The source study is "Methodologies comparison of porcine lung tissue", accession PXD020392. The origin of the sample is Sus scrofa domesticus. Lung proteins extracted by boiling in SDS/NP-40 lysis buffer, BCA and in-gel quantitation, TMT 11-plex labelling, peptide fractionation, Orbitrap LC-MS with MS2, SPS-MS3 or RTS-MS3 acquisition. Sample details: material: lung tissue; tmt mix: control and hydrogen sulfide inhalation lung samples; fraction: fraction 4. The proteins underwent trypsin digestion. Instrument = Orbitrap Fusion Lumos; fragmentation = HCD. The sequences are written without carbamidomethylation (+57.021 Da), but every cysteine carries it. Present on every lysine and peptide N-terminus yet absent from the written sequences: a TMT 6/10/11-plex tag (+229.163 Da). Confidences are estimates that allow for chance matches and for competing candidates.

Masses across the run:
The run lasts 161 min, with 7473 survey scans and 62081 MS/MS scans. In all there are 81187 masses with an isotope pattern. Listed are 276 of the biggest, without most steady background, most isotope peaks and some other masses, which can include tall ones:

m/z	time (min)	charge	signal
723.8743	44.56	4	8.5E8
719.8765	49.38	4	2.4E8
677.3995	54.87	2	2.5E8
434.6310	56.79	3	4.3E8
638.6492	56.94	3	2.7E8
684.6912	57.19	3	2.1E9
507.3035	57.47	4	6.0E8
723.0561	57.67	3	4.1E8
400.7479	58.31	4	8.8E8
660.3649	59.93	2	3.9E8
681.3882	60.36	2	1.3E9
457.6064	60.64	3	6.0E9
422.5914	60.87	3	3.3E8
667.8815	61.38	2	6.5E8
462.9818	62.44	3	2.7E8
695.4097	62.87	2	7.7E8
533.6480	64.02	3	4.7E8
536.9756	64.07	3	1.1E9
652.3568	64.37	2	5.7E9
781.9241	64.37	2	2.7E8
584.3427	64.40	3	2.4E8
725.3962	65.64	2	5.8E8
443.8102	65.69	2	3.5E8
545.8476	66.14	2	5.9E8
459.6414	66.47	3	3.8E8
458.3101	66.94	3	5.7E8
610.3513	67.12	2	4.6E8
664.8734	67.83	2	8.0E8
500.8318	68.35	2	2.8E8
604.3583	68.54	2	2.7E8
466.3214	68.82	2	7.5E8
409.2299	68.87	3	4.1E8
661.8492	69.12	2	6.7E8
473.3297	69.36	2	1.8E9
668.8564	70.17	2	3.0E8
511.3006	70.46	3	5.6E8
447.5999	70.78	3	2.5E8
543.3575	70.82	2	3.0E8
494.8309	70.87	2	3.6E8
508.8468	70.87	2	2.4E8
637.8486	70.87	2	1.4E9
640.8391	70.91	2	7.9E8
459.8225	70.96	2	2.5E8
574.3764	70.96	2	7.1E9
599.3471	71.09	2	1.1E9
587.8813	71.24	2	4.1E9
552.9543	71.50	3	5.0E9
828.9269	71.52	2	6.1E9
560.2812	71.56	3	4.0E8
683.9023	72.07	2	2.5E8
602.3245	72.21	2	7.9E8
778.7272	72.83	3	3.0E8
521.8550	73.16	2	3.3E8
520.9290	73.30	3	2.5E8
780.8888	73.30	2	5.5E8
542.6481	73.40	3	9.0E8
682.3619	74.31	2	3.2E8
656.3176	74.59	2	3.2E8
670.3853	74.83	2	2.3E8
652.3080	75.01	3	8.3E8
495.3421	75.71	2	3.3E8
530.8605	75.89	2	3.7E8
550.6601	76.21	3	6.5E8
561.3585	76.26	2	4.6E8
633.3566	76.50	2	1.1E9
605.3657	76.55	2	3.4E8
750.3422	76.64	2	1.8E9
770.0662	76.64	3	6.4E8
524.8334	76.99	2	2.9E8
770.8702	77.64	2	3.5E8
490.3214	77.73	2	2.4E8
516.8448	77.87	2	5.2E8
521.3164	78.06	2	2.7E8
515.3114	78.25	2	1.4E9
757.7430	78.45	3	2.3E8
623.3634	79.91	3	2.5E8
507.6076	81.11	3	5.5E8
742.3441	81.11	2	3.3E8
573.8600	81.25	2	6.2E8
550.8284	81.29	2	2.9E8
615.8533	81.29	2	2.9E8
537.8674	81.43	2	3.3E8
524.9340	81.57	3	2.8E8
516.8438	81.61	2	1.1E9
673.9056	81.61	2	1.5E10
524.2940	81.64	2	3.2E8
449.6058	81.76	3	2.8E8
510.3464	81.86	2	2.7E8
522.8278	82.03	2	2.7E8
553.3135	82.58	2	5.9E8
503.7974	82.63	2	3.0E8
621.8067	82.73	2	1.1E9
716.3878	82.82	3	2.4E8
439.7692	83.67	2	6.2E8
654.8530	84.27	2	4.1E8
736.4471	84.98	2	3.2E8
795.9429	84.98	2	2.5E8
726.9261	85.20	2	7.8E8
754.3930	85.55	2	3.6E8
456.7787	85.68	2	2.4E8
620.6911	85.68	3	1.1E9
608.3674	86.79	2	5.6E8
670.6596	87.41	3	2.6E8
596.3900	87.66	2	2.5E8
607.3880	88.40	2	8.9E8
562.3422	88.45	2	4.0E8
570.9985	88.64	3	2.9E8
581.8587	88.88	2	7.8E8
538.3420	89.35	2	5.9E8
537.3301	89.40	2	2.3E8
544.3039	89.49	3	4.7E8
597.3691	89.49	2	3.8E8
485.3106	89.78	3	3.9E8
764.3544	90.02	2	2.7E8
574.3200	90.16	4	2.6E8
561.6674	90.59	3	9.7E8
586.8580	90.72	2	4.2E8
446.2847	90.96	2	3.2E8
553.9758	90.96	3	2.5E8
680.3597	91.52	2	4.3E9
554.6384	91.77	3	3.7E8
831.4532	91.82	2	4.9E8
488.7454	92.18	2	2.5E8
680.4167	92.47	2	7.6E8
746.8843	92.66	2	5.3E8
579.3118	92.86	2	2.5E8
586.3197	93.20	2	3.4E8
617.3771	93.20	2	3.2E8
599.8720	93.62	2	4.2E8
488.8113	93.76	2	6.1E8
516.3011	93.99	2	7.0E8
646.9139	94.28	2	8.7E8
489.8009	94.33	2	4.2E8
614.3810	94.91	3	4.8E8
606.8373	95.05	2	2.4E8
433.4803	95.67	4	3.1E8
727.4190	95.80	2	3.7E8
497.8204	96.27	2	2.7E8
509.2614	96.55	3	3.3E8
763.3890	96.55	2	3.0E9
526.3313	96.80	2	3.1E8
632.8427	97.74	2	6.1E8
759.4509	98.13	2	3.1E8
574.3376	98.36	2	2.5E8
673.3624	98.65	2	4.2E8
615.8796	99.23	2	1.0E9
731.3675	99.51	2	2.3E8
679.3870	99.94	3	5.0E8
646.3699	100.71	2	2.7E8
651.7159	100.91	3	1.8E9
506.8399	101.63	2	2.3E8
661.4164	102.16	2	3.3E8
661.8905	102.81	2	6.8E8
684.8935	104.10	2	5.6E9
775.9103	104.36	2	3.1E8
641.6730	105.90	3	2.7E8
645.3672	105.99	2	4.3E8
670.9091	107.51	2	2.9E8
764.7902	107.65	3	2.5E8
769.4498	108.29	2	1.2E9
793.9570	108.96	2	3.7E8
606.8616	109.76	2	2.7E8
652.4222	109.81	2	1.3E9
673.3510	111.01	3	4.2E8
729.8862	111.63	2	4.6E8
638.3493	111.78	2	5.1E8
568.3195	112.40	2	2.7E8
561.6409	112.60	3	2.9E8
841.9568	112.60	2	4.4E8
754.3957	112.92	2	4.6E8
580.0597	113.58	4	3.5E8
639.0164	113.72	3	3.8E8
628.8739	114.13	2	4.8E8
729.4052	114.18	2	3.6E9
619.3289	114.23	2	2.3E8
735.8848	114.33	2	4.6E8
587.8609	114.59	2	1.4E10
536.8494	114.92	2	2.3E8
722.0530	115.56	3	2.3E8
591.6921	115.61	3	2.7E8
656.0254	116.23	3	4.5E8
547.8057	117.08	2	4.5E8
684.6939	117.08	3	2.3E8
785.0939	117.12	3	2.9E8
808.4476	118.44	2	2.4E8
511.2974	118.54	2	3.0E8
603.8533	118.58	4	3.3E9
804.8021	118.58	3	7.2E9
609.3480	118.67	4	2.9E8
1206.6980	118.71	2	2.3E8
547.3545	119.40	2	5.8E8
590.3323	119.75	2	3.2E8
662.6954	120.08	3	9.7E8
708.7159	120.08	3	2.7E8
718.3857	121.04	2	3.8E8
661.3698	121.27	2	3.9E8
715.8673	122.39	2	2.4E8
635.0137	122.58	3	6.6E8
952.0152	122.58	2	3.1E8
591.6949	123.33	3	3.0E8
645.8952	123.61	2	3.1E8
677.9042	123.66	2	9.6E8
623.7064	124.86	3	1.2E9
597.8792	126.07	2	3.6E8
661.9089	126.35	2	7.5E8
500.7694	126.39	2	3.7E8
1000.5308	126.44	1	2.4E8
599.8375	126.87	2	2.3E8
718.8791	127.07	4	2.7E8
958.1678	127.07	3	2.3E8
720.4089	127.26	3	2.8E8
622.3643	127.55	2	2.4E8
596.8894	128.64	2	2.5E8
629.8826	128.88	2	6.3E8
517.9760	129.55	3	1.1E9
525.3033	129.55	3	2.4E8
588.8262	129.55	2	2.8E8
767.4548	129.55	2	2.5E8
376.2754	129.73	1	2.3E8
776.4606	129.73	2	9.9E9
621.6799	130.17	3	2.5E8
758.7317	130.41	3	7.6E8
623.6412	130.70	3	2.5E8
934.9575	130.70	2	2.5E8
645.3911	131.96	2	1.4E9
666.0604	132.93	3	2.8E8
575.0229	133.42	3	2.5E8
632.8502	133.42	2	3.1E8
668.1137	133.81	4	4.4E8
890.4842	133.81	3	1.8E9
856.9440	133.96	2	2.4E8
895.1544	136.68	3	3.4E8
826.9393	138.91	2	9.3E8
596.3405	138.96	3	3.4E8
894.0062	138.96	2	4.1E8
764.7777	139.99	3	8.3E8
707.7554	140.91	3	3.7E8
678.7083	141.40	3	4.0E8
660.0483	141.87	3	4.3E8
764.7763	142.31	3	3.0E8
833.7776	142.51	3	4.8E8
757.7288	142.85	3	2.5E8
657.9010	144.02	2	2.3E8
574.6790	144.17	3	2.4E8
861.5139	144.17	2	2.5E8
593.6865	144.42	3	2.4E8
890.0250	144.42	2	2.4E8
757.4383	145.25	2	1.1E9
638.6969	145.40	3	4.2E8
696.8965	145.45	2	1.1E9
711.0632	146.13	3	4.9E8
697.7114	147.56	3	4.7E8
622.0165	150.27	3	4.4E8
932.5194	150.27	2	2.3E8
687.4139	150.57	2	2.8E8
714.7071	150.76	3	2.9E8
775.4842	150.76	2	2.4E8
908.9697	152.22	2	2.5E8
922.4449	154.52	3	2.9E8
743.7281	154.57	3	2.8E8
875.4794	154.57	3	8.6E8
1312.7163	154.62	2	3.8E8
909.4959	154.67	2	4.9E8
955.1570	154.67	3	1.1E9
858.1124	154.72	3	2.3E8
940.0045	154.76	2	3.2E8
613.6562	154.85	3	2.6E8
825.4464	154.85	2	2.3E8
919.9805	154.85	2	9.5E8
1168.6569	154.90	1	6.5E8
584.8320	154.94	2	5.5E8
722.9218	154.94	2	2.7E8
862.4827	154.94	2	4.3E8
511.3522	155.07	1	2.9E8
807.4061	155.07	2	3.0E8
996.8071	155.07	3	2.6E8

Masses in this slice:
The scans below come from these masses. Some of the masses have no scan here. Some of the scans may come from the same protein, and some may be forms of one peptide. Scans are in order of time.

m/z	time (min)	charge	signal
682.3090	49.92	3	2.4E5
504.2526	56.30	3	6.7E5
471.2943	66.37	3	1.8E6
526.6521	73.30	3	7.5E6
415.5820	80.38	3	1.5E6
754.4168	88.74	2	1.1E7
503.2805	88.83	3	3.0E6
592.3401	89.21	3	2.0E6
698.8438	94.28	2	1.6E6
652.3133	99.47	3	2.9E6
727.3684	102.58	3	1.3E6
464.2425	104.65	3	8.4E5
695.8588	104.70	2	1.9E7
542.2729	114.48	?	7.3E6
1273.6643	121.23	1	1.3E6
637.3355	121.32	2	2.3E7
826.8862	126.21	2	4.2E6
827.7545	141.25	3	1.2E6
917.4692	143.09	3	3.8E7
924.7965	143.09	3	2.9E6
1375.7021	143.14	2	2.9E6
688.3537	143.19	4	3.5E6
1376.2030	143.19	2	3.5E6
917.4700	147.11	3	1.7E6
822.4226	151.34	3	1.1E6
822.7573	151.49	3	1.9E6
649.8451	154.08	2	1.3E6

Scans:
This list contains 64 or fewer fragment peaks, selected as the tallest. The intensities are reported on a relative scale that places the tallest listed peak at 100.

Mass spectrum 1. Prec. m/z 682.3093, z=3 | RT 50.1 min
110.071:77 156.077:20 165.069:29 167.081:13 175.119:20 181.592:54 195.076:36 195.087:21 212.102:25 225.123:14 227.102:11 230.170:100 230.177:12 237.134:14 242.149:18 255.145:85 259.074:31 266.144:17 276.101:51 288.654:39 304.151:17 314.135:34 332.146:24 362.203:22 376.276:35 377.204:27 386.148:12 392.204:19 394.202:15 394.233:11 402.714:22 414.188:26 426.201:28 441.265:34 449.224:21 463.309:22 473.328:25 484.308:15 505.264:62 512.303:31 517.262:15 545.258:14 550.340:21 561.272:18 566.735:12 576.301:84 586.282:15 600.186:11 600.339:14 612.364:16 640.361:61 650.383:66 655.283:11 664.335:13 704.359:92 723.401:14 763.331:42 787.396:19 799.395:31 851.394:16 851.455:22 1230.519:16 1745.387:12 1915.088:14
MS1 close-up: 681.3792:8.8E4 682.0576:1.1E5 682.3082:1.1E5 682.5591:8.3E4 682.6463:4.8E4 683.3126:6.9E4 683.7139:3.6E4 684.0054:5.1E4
Assignments: no ion series assigned
Top candidate: no reliable match

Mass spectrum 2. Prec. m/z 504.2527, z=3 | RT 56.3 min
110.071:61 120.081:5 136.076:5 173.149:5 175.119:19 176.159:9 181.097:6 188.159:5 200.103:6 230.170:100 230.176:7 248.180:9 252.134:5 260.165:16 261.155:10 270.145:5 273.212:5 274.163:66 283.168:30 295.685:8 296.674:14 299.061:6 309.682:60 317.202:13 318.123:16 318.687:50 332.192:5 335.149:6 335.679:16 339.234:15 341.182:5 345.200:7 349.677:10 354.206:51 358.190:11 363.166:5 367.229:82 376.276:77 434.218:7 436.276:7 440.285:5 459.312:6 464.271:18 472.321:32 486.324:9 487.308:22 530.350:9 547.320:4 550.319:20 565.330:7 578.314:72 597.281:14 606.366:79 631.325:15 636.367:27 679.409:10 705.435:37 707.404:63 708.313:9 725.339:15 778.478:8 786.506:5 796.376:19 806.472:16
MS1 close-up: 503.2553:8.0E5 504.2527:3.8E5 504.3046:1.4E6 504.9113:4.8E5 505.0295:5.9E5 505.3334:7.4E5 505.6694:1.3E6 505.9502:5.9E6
Assignments:
175.119 y1
335.149 y2
434.218 y3
597.281 y4
725.339 y5
796.376 y6
317.202 b1
464.271 b2
578.314 b3
358.190 b4++
318.123 y2-NH3
708.313 y5-NH3
349.677 b4-NH3++
436.276 a2
550.319 a3
363.166 int. AQY
110.071 imm(H)
120.081 imm(F)
136.076 imm(Y)
230.170 whole tag
Top candidate: SFNHAQYVCR
Estimated confidence: near certain

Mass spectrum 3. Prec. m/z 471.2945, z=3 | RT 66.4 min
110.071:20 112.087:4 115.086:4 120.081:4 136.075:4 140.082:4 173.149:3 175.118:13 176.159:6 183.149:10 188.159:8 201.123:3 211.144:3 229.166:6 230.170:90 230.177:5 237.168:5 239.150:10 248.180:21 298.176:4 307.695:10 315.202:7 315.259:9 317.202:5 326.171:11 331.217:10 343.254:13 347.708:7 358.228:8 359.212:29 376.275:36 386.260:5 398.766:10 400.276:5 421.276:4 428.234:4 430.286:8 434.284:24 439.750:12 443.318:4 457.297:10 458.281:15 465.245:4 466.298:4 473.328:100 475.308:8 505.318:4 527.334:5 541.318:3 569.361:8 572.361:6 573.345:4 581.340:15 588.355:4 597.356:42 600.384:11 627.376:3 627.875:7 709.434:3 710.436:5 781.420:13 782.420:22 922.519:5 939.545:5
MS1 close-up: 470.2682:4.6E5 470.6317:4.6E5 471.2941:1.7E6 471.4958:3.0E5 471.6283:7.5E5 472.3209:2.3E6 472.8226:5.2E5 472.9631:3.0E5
Assignments:
376.275 y1
473.328 y2
237.168 y2++
588.355 y3
527.334 y7++
359.212 b1
458.281 b2
307.695 b3++
939.545 b6
597.356 b3-NH3
347.708 b4-NH3++
922.519 b6-NH3
331.217 a1
430.286 a2
326.171 int. PLD
112.087 imm(R-NH3)
230.170 whole tag
Top candidate: EVRPLDPK
Estimated confidence: near certain

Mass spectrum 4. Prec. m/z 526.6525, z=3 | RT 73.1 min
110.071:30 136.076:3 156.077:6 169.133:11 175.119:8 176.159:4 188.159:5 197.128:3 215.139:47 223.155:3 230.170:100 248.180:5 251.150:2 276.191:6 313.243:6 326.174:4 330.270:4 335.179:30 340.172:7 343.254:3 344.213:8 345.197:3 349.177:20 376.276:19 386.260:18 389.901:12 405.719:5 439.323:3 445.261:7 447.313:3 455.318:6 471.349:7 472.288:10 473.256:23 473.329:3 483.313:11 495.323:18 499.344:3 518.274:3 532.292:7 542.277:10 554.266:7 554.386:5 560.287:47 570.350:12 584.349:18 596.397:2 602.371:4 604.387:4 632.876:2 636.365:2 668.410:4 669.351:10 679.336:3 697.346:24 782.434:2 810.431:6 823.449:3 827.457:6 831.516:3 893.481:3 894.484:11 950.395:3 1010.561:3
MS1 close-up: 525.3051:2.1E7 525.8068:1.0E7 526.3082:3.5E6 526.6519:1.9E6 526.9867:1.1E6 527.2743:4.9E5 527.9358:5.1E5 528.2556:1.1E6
Assignments:
215.139 y2
344.213 b1
473.256 b2
560.287 b3
697.346 b4
349.177 b4++
810.431 b5
405.719 b5++
584.349 b6++
632.876 b7++
197.128 y2-H2O
542.277 b3-H2O
679.336 b4-H2O
340.172 b4-H2O++
445.261 a2
532.292 a3
669.351 a4
782.434 a5
554.386 int. KPV
110.071 imm(H)
230.170 whole tag
Top candidate: NESHLKPVPV
Estimated confidence: near certain

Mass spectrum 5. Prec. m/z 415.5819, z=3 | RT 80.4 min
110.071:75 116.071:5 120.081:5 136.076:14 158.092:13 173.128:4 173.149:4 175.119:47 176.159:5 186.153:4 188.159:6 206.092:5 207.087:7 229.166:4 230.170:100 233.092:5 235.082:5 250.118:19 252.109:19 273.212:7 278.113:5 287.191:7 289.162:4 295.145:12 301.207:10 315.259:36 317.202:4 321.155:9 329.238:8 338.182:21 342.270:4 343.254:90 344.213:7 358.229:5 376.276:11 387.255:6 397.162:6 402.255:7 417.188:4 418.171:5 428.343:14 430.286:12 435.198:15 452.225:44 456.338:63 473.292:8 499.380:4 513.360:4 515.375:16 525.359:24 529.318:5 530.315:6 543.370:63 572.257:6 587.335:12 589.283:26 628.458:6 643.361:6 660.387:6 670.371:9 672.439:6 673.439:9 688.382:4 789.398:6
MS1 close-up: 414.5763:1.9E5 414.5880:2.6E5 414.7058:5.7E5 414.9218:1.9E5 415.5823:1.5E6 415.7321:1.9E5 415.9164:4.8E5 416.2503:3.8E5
Assignments:
175.119 y1
338.182 y2
452.225 y3
589.283 y4
295.145 y4++
789.398 y6
343.254 b1
456.338 b2
543.370 b3
158.092 y1-NH3
321.155 y2-NH3
435.198 y3-NH3
572.257 y4-NH3
525.359 b3-H2O
315.259 a1
428.343 a2
515.375 a3
250.118 int. NY-CO
252.109 int. HN
278.113 int. NY
110.071 imm(H)
136.076 imm(Y)
230.170 whole tag
Top candidate: LISIHNYR
Estimated confidence: near certain

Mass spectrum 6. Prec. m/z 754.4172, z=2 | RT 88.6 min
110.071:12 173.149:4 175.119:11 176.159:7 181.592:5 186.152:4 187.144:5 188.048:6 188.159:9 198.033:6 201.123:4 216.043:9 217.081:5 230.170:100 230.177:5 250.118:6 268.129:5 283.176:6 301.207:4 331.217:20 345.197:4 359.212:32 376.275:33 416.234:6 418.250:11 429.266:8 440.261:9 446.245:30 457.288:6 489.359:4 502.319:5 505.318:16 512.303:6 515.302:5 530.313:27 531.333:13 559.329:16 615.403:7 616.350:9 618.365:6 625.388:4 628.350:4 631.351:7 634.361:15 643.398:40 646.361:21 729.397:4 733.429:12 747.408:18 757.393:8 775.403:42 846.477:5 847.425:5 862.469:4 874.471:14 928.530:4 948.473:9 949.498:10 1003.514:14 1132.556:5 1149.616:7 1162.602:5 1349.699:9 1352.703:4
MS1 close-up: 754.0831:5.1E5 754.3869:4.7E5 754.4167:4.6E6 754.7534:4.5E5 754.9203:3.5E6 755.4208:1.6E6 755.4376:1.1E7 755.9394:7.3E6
Assignments:
376.275 y1
505.318 y2
634.361 y3
733.429 y4
862.469 y5
949.498 y6
1149.616 y8
359.212 b1
446.245 b2
559.329 b3
646.361 b4
775.403 b5
874.471 b6
1003.514 b7
1132.556 b8
616.350 y3-H2O
628.350 b4-H2O
757.393 b5-H2O
331.217 a1
418.250 a2
531.333 a3
618.365 a4
747.408 a5
846.477 a6
201.123 int. SL
217.081 int. SE
230.170 whole tag
Top candidate: ESLSEVEEK
Estimated confidence: near certain

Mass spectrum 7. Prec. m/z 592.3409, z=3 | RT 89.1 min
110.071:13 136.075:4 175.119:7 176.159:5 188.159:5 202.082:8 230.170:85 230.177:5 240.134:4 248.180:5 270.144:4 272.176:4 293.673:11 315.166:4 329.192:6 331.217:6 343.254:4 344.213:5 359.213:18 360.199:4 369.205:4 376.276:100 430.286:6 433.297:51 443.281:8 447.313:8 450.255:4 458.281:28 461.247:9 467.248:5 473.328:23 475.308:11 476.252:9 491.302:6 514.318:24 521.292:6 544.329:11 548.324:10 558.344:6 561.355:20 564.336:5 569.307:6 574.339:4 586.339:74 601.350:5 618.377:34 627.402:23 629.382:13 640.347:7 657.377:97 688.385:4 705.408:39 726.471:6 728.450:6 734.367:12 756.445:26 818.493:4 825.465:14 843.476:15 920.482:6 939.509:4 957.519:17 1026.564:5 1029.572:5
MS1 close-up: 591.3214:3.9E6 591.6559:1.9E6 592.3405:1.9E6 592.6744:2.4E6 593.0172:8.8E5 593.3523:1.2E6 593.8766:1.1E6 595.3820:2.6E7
Assignments:
376.276 y1
433.297 y2
561.355 y3
618.377 y4
705.408 y5
818.493 y6
359.213 b1
458.281 b2
586.339 b3
657.377 b4
756.445 b5
843.476 b6
957.519 b7
544.329 y3-NH3
601.350 y4-NH3
688.385 y5-NH3
640.347 b4-NH3
825.465 b6-H2O
939.509 b7-H2O
331.217 a1
430.286 a2
558.344 a3
629.382 a4
728.450 a5
202.082 int. SN
315.166 int. SNL
230.170 whole tag
Top candidate: EVQAVSNLSGQGK
Estimated confidence: near certain

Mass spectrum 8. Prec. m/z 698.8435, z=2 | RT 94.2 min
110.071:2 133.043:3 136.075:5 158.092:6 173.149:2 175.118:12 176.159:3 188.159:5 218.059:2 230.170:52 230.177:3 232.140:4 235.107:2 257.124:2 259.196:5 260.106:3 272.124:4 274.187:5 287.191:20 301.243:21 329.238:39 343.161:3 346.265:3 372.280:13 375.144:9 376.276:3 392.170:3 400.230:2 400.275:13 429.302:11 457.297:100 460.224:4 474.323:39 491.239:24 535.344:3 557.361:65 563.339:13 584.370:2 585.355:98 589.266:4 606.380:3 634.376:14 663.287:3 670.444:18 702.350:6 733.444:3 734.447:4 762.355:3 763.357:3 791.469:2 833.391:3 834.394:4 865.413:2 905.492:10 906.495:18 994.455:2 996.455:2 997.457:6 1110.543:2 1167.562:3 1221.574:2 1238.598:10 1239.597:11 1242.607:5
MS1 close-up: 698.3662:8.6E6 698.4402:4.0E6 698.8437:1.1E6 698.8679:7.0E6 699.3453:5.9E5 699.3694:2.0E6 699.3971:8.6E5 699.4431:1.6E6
Assignments:
175.118 y1
274.187 y2
460.224 b2
589.266 b3
702.350 b4
865.413 b5
994.455 b6
158.092 y1-NH3
136.075 imm(Y)
230.170 whole tag
Top candidate: DDELYEEVR
Estimated confidence: very likely
Another precursor seems to contribute: GIYAVGDVCGR, 2+, precursor 698.37. Ions: y2 232.140, y3 392.170, b2 400.275, y4 491.239, b3 563.339, b4 634.376, y6 663.287, b5 733.444, y7 762.355, y8 833.391, b7 905.492, y9 996.455

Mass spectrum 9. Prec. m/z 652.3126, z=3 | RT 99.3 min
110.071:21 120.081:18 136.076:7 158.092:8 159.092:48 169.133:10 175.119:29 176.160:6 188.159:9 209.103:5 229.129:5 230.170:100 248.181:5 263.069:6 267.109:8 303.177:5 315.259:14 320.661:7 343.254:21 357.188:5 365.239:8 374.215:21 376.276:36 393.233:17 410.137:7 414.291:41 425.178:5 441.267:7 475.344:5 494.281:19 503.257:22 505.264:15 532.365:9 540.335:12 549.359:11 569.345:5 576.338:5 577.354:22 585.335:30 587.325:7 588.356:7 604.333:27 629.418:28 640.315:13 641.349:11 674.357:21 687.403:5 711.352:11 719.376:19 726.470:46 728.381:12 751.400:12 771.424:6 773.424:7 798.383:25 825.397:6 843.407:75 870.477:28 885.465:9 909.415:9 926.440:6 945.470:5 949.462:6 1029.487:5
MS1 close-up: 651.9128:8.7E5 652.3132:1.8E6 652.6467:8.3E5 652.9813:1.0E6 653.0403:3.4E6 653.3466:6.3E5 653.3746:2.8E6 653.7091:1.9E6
Assignments:
175.119 y1
303.177 y3
374.215 y4
503.257 y5
640.315 y6
320.661 y6++
711.352 y7
798.383 y8
926.440 y9
393.233 b1
494.281 b2
641.349 b3
728.381 b4
843.407 b5
1029.487 b6
158.092 y1-NH3
229.129 y2-NH3
357.188 y4-NH3
909.415 y9-NH3
825.397 b5-H2O
365.239 a1
425.178 int. SAHE
110.071 imm(H)
120.081 imm(F)
136.076 imm(Y)
159.092 imm(W)
230.170 whole tag
Top candidate: YTFSDWQSAHEAGAR
Estimated confidence: near certain
Another precursor seems to contribute: M(ox)GAVFM(ox)DAPVSGGVGAAR, 3+, precursor 652.00. Ions: b3 505.264, y7 587.325, b4 604.333, y8 674.357, b5 751.400, y9 773.424, y10 870.477

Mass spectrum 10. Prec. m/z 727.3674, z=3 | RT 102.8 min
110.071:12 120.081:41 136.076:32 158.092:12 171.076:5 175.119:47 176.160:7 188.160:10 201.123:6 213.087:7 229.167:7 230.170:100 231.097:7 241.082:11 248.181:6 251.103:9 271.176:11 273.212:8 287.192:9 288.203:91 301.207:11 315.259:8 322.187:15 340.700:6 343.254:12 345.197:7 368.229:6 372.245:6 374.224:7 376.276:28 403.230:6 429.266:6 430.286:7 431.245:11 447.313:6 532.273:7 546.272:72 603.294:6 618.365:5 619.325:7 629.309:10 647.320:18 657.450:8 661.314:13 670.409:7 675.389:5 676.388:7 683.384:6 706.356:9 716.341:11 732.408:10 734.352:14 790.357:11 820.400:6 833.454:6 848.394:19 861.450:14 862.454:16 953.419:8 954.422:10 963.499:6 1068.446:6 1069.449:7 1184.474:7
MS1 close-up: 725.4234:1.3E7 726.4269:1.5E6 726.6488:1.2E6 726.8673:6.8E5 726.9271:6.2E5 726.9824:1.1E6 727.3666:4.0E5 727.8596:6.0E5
Assignments:
175.119 y1
288.203 y2
287.192 b1
374.224 b2
431.245 b3
546.272 b4
647.320 b5
734.352 b6
158.092 y1-NH3
271.176 y2-NH3
629.309 b5-H2O
716.341 b6-H2O
619.325 a5
706.356 a6
230.170 whole tag
Top candidate: GSGDTSSLIDPDTSLSELR picked at isotope +1
Estimated confidence: near certain

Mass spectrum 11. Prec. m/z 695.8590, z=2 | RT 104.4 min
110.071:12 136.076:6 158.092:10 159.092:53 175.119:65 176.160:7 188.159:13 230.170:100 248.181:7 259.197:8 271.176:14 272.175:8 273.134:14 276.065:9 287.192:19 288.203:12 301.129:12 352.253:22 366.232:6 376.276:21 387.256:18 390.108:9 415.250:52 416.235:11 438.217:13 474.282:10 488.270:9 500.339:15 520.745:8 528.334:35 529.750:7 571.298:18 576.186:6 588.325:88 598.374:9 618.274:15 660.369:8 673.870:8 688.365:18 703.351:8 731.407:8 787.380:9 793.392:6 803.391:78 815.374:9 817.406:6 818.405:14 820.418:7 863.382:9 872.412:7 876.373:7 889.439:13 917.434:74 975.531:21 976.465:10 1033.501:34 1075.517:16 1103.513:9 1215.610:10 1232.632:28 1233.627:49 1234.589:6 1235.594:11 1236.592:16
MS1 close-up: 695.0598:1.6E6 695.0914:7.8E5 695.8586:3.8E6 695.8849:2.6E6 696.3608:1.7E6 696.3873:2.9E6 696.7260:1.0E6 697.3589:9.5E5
Assignments:
175.119 y1
288.203 y2
474.282 y3
588.325 y4
703.351 y5
863.382 y6
976.465 y7
287.192 b1
415.250 b2
528.334 b3
688.365 b4
803.391 b5
917.434 b6
1103.513 b7
158.092 y1-NH3
271.176 y2-NH3
571.298 y4-NH3
259.197 a1
387.256 a2
500.339 a3
660.369 a4
889.439 a6
1075.517 a7
273.134 int. NW-CO
276.065 int. CD
301.129 int. NW
390.108 int. CDN
576.186 int. CDNW
159.092 imm(W)
230.170 whole tag
Top candidate: GQLCDNWIR
Estimated confidence: near certain

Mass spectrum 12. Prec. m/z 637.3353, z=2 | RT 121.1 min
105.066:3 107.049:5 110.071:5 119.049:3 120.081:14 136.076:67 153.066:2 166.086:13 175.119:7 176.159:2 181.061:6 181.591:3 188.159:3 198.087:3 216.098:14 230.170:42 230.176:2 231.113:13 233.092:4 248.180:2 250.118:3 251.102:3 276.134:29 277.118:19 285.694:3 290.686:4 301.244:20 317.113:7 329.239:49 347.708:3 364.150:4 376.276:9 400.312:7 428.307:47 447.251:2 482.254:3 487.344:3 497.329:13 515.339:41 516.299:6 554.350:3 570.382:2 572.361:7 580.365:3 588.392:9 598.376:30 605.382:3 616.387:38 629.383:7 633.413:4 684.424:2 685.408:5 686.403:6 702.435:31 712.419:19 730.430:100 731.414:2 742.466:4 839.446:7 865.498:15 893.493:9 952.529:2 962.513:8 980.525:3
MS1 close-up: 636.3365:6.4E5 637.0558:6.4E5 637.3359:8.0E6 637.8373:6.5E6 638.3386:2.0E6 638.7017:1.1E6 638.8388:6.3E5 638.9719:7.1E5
Assignments:
166.086 y1
329.239 b1
428.307 b2
515.339 b3
616.387 b4
730.430 b5
893.493 b6
980.525 b7
276.134 y2-H2O
277.118 y2-NH3
364.150 y3-NH3
497.329 b3-H2O
598.376 b4-H2O
712.419 b5-H2O
962.513 b7-H2O
301.244 a1
400.312 a2
487.344 a3
588.392 a4
702.435 a5
865.498 a6
952.529 a7
198.087 int. TN-H2O
216.098 int. TN
233.092 int. YS-H2O
251.102 int. YS
120.081 imm(F)
136.076 imm(Y)
230.170 whole tag
Top candidate: VVSTNYSQF
Estimated confidence: near certain

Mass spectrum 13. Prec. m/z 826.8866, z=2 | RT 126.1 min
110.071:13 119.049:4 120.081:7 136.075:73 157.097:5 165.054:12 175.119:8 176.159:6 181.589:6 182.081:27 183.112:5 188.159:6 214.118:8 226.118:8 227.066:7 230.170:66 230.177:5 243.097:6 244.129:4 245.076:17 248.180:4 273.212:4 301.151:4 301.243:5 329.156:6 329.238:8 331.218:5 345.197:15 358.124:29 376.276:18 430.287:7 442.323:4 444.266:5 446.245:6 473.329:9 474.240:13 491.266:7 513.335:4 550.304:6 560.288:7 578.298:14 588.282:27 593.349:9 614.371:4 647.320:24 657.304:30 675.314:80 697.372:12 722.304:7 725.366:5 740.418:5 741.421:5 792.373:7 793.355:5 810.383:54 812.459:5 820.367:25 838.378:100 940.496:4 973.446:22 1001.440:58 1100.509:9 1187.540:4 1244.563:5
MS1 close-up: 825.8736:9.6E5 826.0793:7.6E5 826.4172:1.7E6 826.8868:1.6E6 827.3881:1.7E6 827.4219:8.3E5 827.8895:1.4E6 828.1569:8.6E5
Assignments:
182.081 y1
345.197 b1
474.240 b2
588.282 b3
675.314 b4
838.378 b5
1001.440 b6
1100.509 b7
1187.540 b8
1244.563 b9
657.304 b4-H2O
820.367 b5-H2O
446.245 a2
560.288 a3
647.320 a4
810.383 a5
973.446 a6
157.097 int. GV
214.118 int. GVG
226.118 int. VSG-H2O
244.129 int. VSG
301.151 int. SGVG
136.075 imm(Y)
230.170 whole tag
Top candidate: DENSYYVSGVGAY
Estimated confidence: near certain

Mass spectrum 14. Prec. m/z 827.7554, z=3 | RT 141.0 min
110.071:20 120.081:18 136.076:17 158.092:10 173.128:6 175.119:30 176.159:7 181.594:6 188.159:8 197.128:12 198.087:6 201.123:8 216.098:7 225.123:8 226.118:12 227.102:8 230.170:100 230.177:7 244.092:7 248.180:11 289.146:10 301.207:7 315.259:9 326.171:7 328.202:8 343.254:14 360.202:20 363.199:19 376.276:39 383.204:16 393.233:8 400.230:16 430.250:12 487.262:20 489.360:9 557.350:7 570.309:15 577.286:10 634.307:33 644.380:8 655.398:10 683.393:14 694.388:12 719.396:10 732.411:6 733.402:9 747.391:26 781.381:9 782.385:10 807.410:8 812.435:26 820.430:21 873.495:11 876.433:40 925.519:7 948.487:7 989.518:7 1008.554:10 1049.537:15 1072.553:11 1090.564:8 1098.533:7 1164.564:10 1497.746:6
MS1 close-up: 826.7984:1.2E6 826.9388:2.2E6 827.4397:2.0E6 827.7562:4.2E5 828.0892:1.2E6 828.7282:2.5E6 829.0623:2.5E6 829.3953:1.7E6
Assignments:
175.119 y1
400.230 y3
487.262 y4
733.402 y6
820.430 y7
948.487 y8
1049.537 y9
1164.564 y10
301.207 b1
430.250 b2
577.286 b3
634.307 b4
747.391 b5
876.433 b6
989.518 b7
1090.564 b8
158.092 y1-NH3
383.204 y3-NH3
570.309 b4-CH4SO
683.393 b5-CH4SO
812.435 b6-CH4SO
925.519 b7-CH4SO
1072.553 b8-H2O
719.396 a5
120.081 imm(F)
230.170 whole tag
Top candidate: AEM(ox)GIELTVQDTQSVFSPQR
Estimated confidence: near certain
Another precursor seems to contribute: LVDSLDVGFDTSR, 2+, precursor 826.94. Ions: y3 363.199, b3 557.350, b4 644.380, y7 781.381

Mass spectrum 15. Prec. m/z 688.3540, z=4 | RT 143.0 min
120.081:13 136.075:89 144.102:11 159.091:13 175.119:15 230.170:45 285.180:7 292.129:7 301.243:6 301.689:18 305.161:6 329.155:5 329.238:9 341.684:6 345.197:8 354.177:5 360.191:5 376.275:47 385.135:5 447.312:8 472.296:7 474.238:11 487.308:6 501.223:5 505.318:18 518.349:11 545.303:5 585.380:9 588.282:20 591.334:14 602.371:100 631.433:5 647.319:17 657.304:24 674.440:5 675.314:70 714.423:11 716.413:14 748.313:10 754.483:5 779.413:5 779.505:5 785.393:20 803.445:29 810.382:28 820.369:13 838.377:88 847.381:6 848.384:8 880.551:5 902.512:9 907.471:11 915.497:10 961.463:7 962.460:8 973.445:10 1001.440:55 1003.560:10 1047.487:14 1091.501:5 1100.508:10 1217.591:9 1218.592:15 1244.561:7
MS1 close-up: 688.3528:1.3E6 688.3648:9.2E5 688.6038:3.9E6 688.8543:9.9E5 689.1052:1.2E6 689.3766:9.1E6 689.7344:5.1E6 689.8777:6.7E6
Relative to scan 13, this peptide measures about 1097.63 Da heavier. Shared peaks include that scan's b1, b2, b3, b4, b5, b6, b7 and b9.
Assignments:
376.275 y1
505.318 y2
602.371 y3
301.689 y3++
716.413 y4
803.445 y5
902.512 y6
1003.560 y7
345.197 b1
474.238 b2
588.282 b3
675.314 b4
838.377 b5
1001.440 b6
1100.508 b7
1244.561 b9
487.308 y2-H2O
657.304 b4-H2O
820.369 b5-H2O
647.319 a4
810.382 a5
973.445 a6
292.129 int. GAY
136.075 imm(Y)
230.170 whole tag
Top candidate: DENSYYVSGVGAYLTVSNPEK
Estimated confidence: near certain

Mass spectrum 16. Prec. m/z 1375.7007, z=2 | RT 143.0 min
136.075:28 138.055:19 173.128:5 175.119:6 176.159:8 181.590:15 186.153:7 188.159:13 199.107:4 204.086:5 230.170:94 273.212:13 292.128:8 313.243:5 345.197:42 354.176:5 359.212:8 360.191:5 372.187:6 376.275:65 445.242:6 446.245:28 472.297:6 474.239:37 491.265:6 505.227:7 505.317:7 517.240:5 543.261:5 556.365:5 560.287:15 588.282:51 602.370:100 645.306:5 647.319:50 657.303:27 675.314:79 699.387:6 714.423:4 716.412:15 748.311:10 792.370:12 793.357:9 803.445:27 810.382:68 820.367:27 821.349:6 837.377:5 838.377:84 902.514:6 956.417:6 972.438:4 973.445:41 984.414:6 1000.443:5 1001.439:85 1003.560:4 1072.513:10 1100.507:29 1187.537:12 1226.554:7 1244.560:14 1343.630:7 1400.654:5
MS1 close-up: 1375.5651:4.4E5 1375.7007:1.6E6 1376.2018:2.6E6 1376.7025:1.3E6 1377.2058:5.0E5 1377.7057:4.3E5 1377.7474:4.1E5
The same neutral mass as scan 15, at another charge and at about the same time. Shared peaks include scan 15's b9, y1, y2, y3, y4, y5, y6 and y7.
Assignments:
376.275 y1
505.317 y2
602.370 y3
716.412 y4
803.445 y5
902.514 y6
1003.560 y7
345.197 b1
474.239 b2
588.282 b3
675.314 b4
838.377 b5
1001.439 b6
1100.507 b7
1187.537 b8
1244.560 b9
1343.630 b10
1400.654 b11
699.387 y4-NH3
657.303 b4-H2O
820.367 b5-H2O
821.349 b5-NH3
984.414 b6-NH3
1226.554 b9-H2O
446.245 a2
560.287 a3
647.319 a4
810.382 a5
973.445 a6
1072.513 a7
292.128 int. GAY
136.075 imm(Y)
230.170 whole tag
Top candidate: DENSYYVSGVGAYLTVSNPEK
Estimated confidence: near certain

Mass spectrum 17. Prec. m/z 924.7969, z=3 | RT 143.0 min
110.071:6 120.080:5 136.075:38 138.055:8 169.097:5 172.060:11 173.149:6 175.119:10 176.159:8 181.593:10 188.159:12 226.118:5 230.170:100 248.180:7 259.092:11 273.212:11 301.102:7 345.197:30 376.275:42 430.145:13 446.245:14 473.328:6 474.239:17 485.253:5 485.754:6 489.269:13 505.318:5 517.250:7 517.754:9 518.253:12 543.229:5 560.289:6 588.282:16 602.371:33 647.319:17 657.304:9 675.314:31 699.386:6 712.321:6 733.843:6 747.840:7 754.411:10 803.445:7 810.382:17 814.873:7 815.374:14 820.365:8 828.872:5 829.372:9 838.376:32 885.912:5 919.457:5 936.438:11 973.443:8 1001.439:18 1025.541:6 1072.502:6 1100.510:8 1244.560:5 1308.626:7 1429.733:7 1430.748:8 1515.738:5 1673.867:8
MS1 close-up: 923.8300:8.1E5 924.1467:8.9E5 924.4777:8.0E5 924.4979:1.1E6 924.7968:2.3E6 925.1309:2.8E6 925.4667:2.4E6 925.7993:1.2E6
Assignments: no ion series assigned
Top candidate: unidentified

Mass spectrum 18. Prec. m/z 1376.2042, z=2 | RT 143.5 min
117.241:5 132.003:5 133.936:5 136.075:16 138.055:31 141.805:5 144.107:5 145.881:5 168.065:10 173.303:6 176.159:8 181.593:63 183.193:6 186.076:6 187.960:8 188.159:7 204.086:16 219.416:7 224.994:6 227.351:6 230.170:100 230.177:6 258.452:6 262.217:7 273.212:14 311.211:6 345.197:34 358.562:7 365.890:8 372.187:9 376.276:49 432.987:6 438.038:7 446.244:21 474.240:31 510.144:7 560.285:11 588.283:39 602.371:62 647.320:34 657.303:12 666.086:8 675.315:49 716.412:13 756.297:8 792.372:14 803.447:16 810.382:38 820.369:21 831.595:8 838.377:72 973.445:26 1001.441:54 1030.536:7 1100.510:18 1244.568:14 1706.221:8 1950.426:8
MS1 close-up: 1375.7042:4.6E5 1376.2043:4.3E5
Assignments:
376.276 y1
602.371 y3
716.412 y4
803.447 y5
345.197 b1
474.240 b2
588.283 b3
675.315 b4
838.377 b5
1001.441 b6
1100.510 b7
1244.568 b9
657.303 b4-H2O
820.369 b5-H2O
446.244 a2
560.285 a3
647.320 a4
810.382 a5
973.445 a6
136.075 imm(Y)
230.170 whole tag
Top candidate: DENSYYVSGVGAYLTVSNPEK picked at isotope +1
Estimated confidence: near certain

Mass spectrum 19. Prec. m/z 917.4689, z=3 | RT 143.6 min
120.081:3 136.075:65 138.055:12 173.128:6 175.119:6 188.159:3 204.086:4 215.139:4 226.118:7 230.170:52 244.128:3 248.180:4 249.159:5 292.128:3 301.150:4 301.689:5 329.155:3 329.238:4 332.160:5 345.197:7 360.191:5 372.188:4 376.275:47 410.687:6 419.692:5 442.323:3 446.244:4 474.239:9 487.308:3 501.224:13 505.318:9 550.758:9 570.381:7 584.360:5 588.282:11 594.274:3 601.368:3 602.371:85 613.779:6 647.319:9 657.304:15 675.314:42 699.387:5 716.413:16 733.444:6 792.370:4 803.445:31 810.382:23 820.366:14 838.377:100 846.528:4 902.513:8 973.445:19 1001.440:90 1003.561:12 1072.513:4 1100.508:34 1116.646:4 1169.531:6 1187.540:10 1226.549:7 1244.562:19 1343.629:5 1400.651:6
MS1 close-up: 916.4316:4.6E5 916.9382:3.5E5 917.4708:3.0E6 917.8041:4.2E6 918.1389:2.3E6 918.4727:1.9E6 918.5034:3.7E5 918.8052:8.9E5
The same neutral mass as scan 16, in a different charge state. The peaks in common include scan 16's b11, y1, y2, y3, y4, y5, y6 and y7.
Assignments:
376.275 y1
505.318 y2
602.371 y3
301.689 y3++
716.413 y4
803.445 y5
902.513 y6
1003.561 y7
1116.646 y8
345.197 b1
474.239 b2
588.282 b3
675.314 b4
838.377 b5
1001.440 b6
1100.508 b7
1187.540 b8
1244.562 b9
1343.629 b10
1400.651 b11
487.308 y2-H2O
584.360 y3-H2O
699.387 y4-NH3
657.304 b4-H2O
820.366 b5-H2O
1169.531 b8-H2O
1226.549 b9-H2O
446.244 a2
647.319 a4
810.382 a5
973.445 a6
1072.513 a7
215.139 int. LT
226.118 int. VSG-H2O
244.128 int. VSG
292.128 int. GAY
301.150 int. VSN
136.075 imm(Y)
230.170 whole tag
Top candidate: DENSYYVSGVGAYLTVSNPEK
Estimated confidence: near certain

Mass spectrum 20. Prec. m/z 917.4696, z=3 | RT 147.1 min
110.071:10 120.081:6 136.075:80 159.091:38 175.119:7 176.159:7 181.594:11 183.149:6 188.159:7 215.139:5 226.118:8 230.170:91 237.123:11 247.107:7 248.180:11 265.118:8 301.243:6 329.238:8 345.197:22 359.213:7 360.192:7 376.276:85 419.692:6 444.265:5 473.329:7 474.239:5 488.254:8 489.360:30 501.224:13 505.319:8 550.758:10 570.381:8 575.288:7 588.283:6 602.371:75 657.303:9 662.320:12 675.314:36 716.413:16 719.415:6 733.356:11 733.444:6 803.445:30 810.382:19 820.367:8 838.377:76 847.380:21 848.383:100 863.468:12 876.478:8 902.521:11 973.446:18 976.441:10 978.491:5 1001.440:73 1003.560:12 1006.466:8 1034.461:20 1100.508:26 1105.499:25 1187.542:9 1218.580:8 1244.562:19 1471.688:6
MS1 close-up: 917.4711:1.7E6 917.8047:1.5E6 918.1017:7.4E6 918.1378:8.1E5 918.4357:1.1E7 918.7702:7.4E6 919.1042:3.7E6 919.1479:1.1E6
Same neutral mass as scan 15, in a different charge state, but 4 min later. Shared peaks include that scan's b9, y1, y2, y3, y4, y5, y6 and y7.
Assignments:
376.276 y1
505.319 y2
602.371 y3
716.413 y4
803.445 y5
902.521 y6
1003.560 y7
345.197 b1
474.239 b2
588.283 b3
675.314 b4
838.377 b5
1001.440 b6
1100.508 b7
1187.542 b8
1244.562 b9
1471.688 b12
657.303 b4-H2O
820.367 b5-H2O
810.382 a5
973.446 a6
215.139 int. LT
136.075 imm(Y)
230.170 whole tag
Top candidate: DENSYYVSGVGAYLTVSNPEK
Estimated confidence: near certain
Another precursor seems to contribute: EESSADWALYTYEDGSDDLK, 3+, precursor 918.10. Ions: b2 488.254, y2 489.360, b3 575.288, b4 662.320, y4 719.415, b5 733.356, b6 848.383, y6 863.468, y7 978.491, b7 1034.461, b8 1105.499, b9 1218.580

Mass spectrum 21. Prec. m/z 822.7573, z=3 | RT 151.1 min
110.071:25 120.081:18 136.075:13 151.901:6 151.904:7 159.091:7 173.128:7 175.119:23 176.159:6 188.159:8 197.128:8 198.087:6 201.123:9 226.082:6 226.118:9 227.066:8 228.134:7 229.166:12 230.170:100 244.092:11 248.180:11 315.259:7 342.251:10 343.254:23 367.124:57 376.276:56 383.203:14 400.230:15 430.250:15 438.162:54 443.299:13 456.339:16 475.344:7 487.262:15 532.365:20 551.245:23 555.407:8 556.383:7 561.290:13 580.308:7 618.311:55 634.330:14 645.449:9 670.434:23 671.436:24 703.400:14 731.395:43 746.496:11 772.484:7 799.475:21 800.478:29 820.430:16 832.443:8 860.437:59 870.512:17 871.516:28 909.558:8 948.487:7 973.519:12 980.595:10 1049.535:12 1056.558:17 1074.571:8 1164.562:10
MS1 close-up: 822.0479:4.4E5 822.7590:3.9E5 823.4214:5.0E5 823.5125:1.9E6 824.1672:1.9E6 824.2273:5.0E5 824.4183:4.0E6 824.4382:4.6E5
Assignments:
175.119 y1
400.230 y3
487.262 y4
634.330 y5
820.430 y7
948.487 y8
1049.535 y9
1164.562 y10
430.250 b2
561.290 b3
618.311 b4
731.395 b5
860.437 b6
973.519 b7
1074.571 b8
383.203 y3-NH3
1056.558 b8-H2O
703.400 a5
832.443 a6
120.081 imm(F)
230.170 whole tag
Top candidate: AEMGIELTVQDTQSVFSPQR picked at isotope +1
Estimated confidence: near certain

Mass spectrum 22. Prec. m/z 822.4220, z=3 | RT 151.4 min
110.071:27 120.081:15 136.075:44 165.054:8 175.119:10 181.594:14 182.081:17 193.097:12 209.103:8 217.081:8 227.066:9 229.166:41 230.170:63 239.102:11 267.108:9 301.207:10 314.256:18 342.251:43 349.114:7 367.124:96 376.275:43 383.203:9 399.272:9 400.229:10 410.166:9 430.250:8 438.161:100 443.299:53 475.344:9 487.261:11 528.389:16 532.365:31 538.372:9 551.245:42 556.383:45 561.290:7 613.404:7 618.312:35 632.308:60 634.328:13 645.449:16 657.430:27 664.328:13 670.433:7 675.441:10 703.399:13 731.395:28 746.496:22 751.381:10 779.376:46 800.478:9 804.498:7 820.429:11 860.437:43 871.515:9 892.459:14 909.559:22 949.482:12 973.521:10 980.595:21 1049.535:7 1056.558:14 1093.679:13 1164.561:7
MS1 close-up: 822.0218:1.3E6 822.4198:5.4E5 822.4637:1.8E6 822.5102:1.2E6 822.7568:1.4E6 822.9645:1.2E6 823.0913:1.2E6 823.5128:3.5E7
Against scan 14, this peptide measures about 16.00 Da lighter. The peaks in common include that scan's b1, b2, y1, y3, y4, y7, y9 and y10. Shifted by that mass: that scan's b3 to 561.290, b4 to 618.312, b5 to 731.395, b6 to 860.437, b7 to 973.521.
Assignments:
175.119 y1
400.229 y3
487.261 y4
634.328 y5
820.429 y7
1049.535 y9
1164.561 y10
301.207 b1
430.250 b2
561.290 b3
618.312 b4
731.395 b5
860.437 b6
973.521 b7
383.203 y3-NH3
1056.558 b8-H2O
703.399 a5
120.081 imm(F)
230.170 whole tag
Top candidate: AEMGIELTVQDTQSVFSPQR
Estimated confidence: near certain

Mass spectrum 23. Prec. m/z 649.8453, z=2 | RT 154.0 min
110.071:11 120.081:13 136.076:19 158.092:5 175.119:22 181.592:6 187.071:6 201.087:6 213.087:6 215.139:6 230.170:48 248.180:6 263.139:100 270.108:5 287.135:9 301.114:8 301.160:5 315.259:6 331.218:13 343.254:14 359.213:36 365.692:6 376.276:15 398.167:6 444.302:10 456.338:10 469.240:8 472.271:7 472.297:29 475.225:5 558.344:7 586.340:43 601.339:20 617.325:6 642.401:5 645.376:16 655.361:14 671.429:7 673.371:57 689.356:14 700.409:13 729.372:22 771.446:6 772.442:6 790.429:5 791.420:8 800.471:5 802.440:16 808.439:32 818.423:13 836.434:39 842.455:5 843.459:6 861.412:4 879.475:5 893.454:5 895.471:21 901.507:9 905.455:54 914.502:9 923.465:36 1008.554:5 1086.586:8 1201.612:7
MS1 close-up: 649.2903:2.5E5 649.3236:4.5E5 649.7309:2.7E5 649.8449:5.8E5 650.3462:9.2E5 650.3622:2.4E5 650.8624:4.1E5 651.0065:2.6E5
Assignments:
263.139 y2
359.213 b1
472.297 b2
586.340 b3
673.371 b4
836.434 b5
923.465 b6
655.361 b4-H2O
818.423 b5-H2O
905.455 b6-H2O
331.218 a1
444.302 a2
558.344 a3
645.376 a4
808.439 a5
895.471 a6
120.081 imm(F)
136.076 imm(Y)
230.170 whole tag
Top candidate: ELNSYSIPF
Estimated confidence: near certain

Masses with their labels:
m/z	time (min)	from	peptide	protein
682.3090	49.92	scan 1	unknown	-
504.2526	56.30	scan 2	SFNHAQYVCR	Proteoglycan 3 (A0A4X1VK24)
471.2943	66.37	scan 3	EVRPLDPK	Zinc finger ZZ-type and EF-hand domain containing 1 (A0A8D2C9C5)
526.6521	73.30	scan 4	NESHLKPVPV	SCCPDH
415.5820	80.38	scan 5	LISIHNYR	Proteoglycan 3 (A0A4X1VK24)
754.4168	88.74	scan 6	ESLSEVEEK	LRRFIP2
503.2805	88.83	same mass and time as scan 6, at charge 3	ESLSEVEEK	LRRFIP2
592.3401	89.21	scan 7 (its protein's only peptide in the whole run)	EVQAVSNLSGQGK	Protein BANP (A0A8D1Q5E7) (rests on one peptide)
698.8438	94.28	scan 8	DDELYEEVR	PSTPIP1
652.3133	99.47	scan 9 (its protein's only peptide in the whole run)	YTFSDWQSAHEAGAR	PPP1R3D (rests on one peptide)
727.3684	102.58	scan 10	GSGDTSSLIDPDTSLSELR picked at isotope +1	LRRFIP2
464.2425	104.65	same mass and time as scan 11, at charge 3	GQLCDNWIR	BBLN
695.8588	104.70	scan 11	GQLCDNWIR	BBLN
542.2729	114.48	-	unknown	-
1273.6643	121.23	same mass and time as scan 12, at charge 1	VVSTNYSQF	BBLN
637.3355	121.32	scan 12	VVSTNYSQF	BBLN
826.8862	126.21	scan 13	DENSYYVSGVGAY	LAMP3
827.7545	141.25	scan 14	AEM(ox)GIELTVQDTQSVFSPQR	LAMP3
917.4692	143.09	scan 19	DENSYYVSGVGAYLTVSNPEK	LAMP3
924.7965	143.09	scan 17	unknown	-
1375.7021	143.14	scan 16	DENSYYVSGVGAYLTVSNPEK	LAMP3
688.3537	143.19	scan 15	DENSYYVSGVGAYLTVSNPEK	LAMP3
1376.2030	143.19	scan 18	DENSYYVSGVGAYLTVSNPEK picked at isotope +1	LAMP3
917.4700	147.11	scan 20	DENSYYVSGVGAYLTVSNPEK	LAMP3
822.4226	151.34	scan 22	AEMGIELTVQDTQSVFSPQR	LAMP3
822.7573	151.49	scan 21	AEMGIELTVQDTQSVFSPQR picked at isotope +1	LAMP3
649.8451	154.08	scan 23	ELNSYSIPF	SCCPDH

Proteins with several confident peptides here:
- Scans 2 and 5: 2 peptides of Proteoglycan 3 (LOC100625180, A0A4X1VK24). These scans cover residues 119-128 and 135-142 of its 297 residues.
- Scans 4 and 23: 2 peptides of Saccharopine dehydrogenase-like oxidoreductase (SCCPDH, A0A4X1T7E3). These scans cover residues 215-224 and 240-248 of its 429 residues.
- Scans 6 and 10: 2 peptides of Leucine-rich repeat flightless-interacting protein 2 (LRRFIP2, A0A8D0WKQ7). These scans cover residues 350-368 and 393-401 of its 744 residues.
- Scans 11 and 12: 2 peptides of Lipocalin/cytosolic fatty-acid binding domain-containing protein (BBLN, A0A8D1SPS6). These scans cover residues 173-181 and 210-218 of its 425 residues.
- Scans 13, 14, 15, 16, 18, 19, 20, 21 and 22: 3 peptides of Lysosome-associated membrane glycoprotein 3 (LAMP3, A0ABB5UNQ0). These scans cover residues 254-273 and 311-331 of its 468 residues.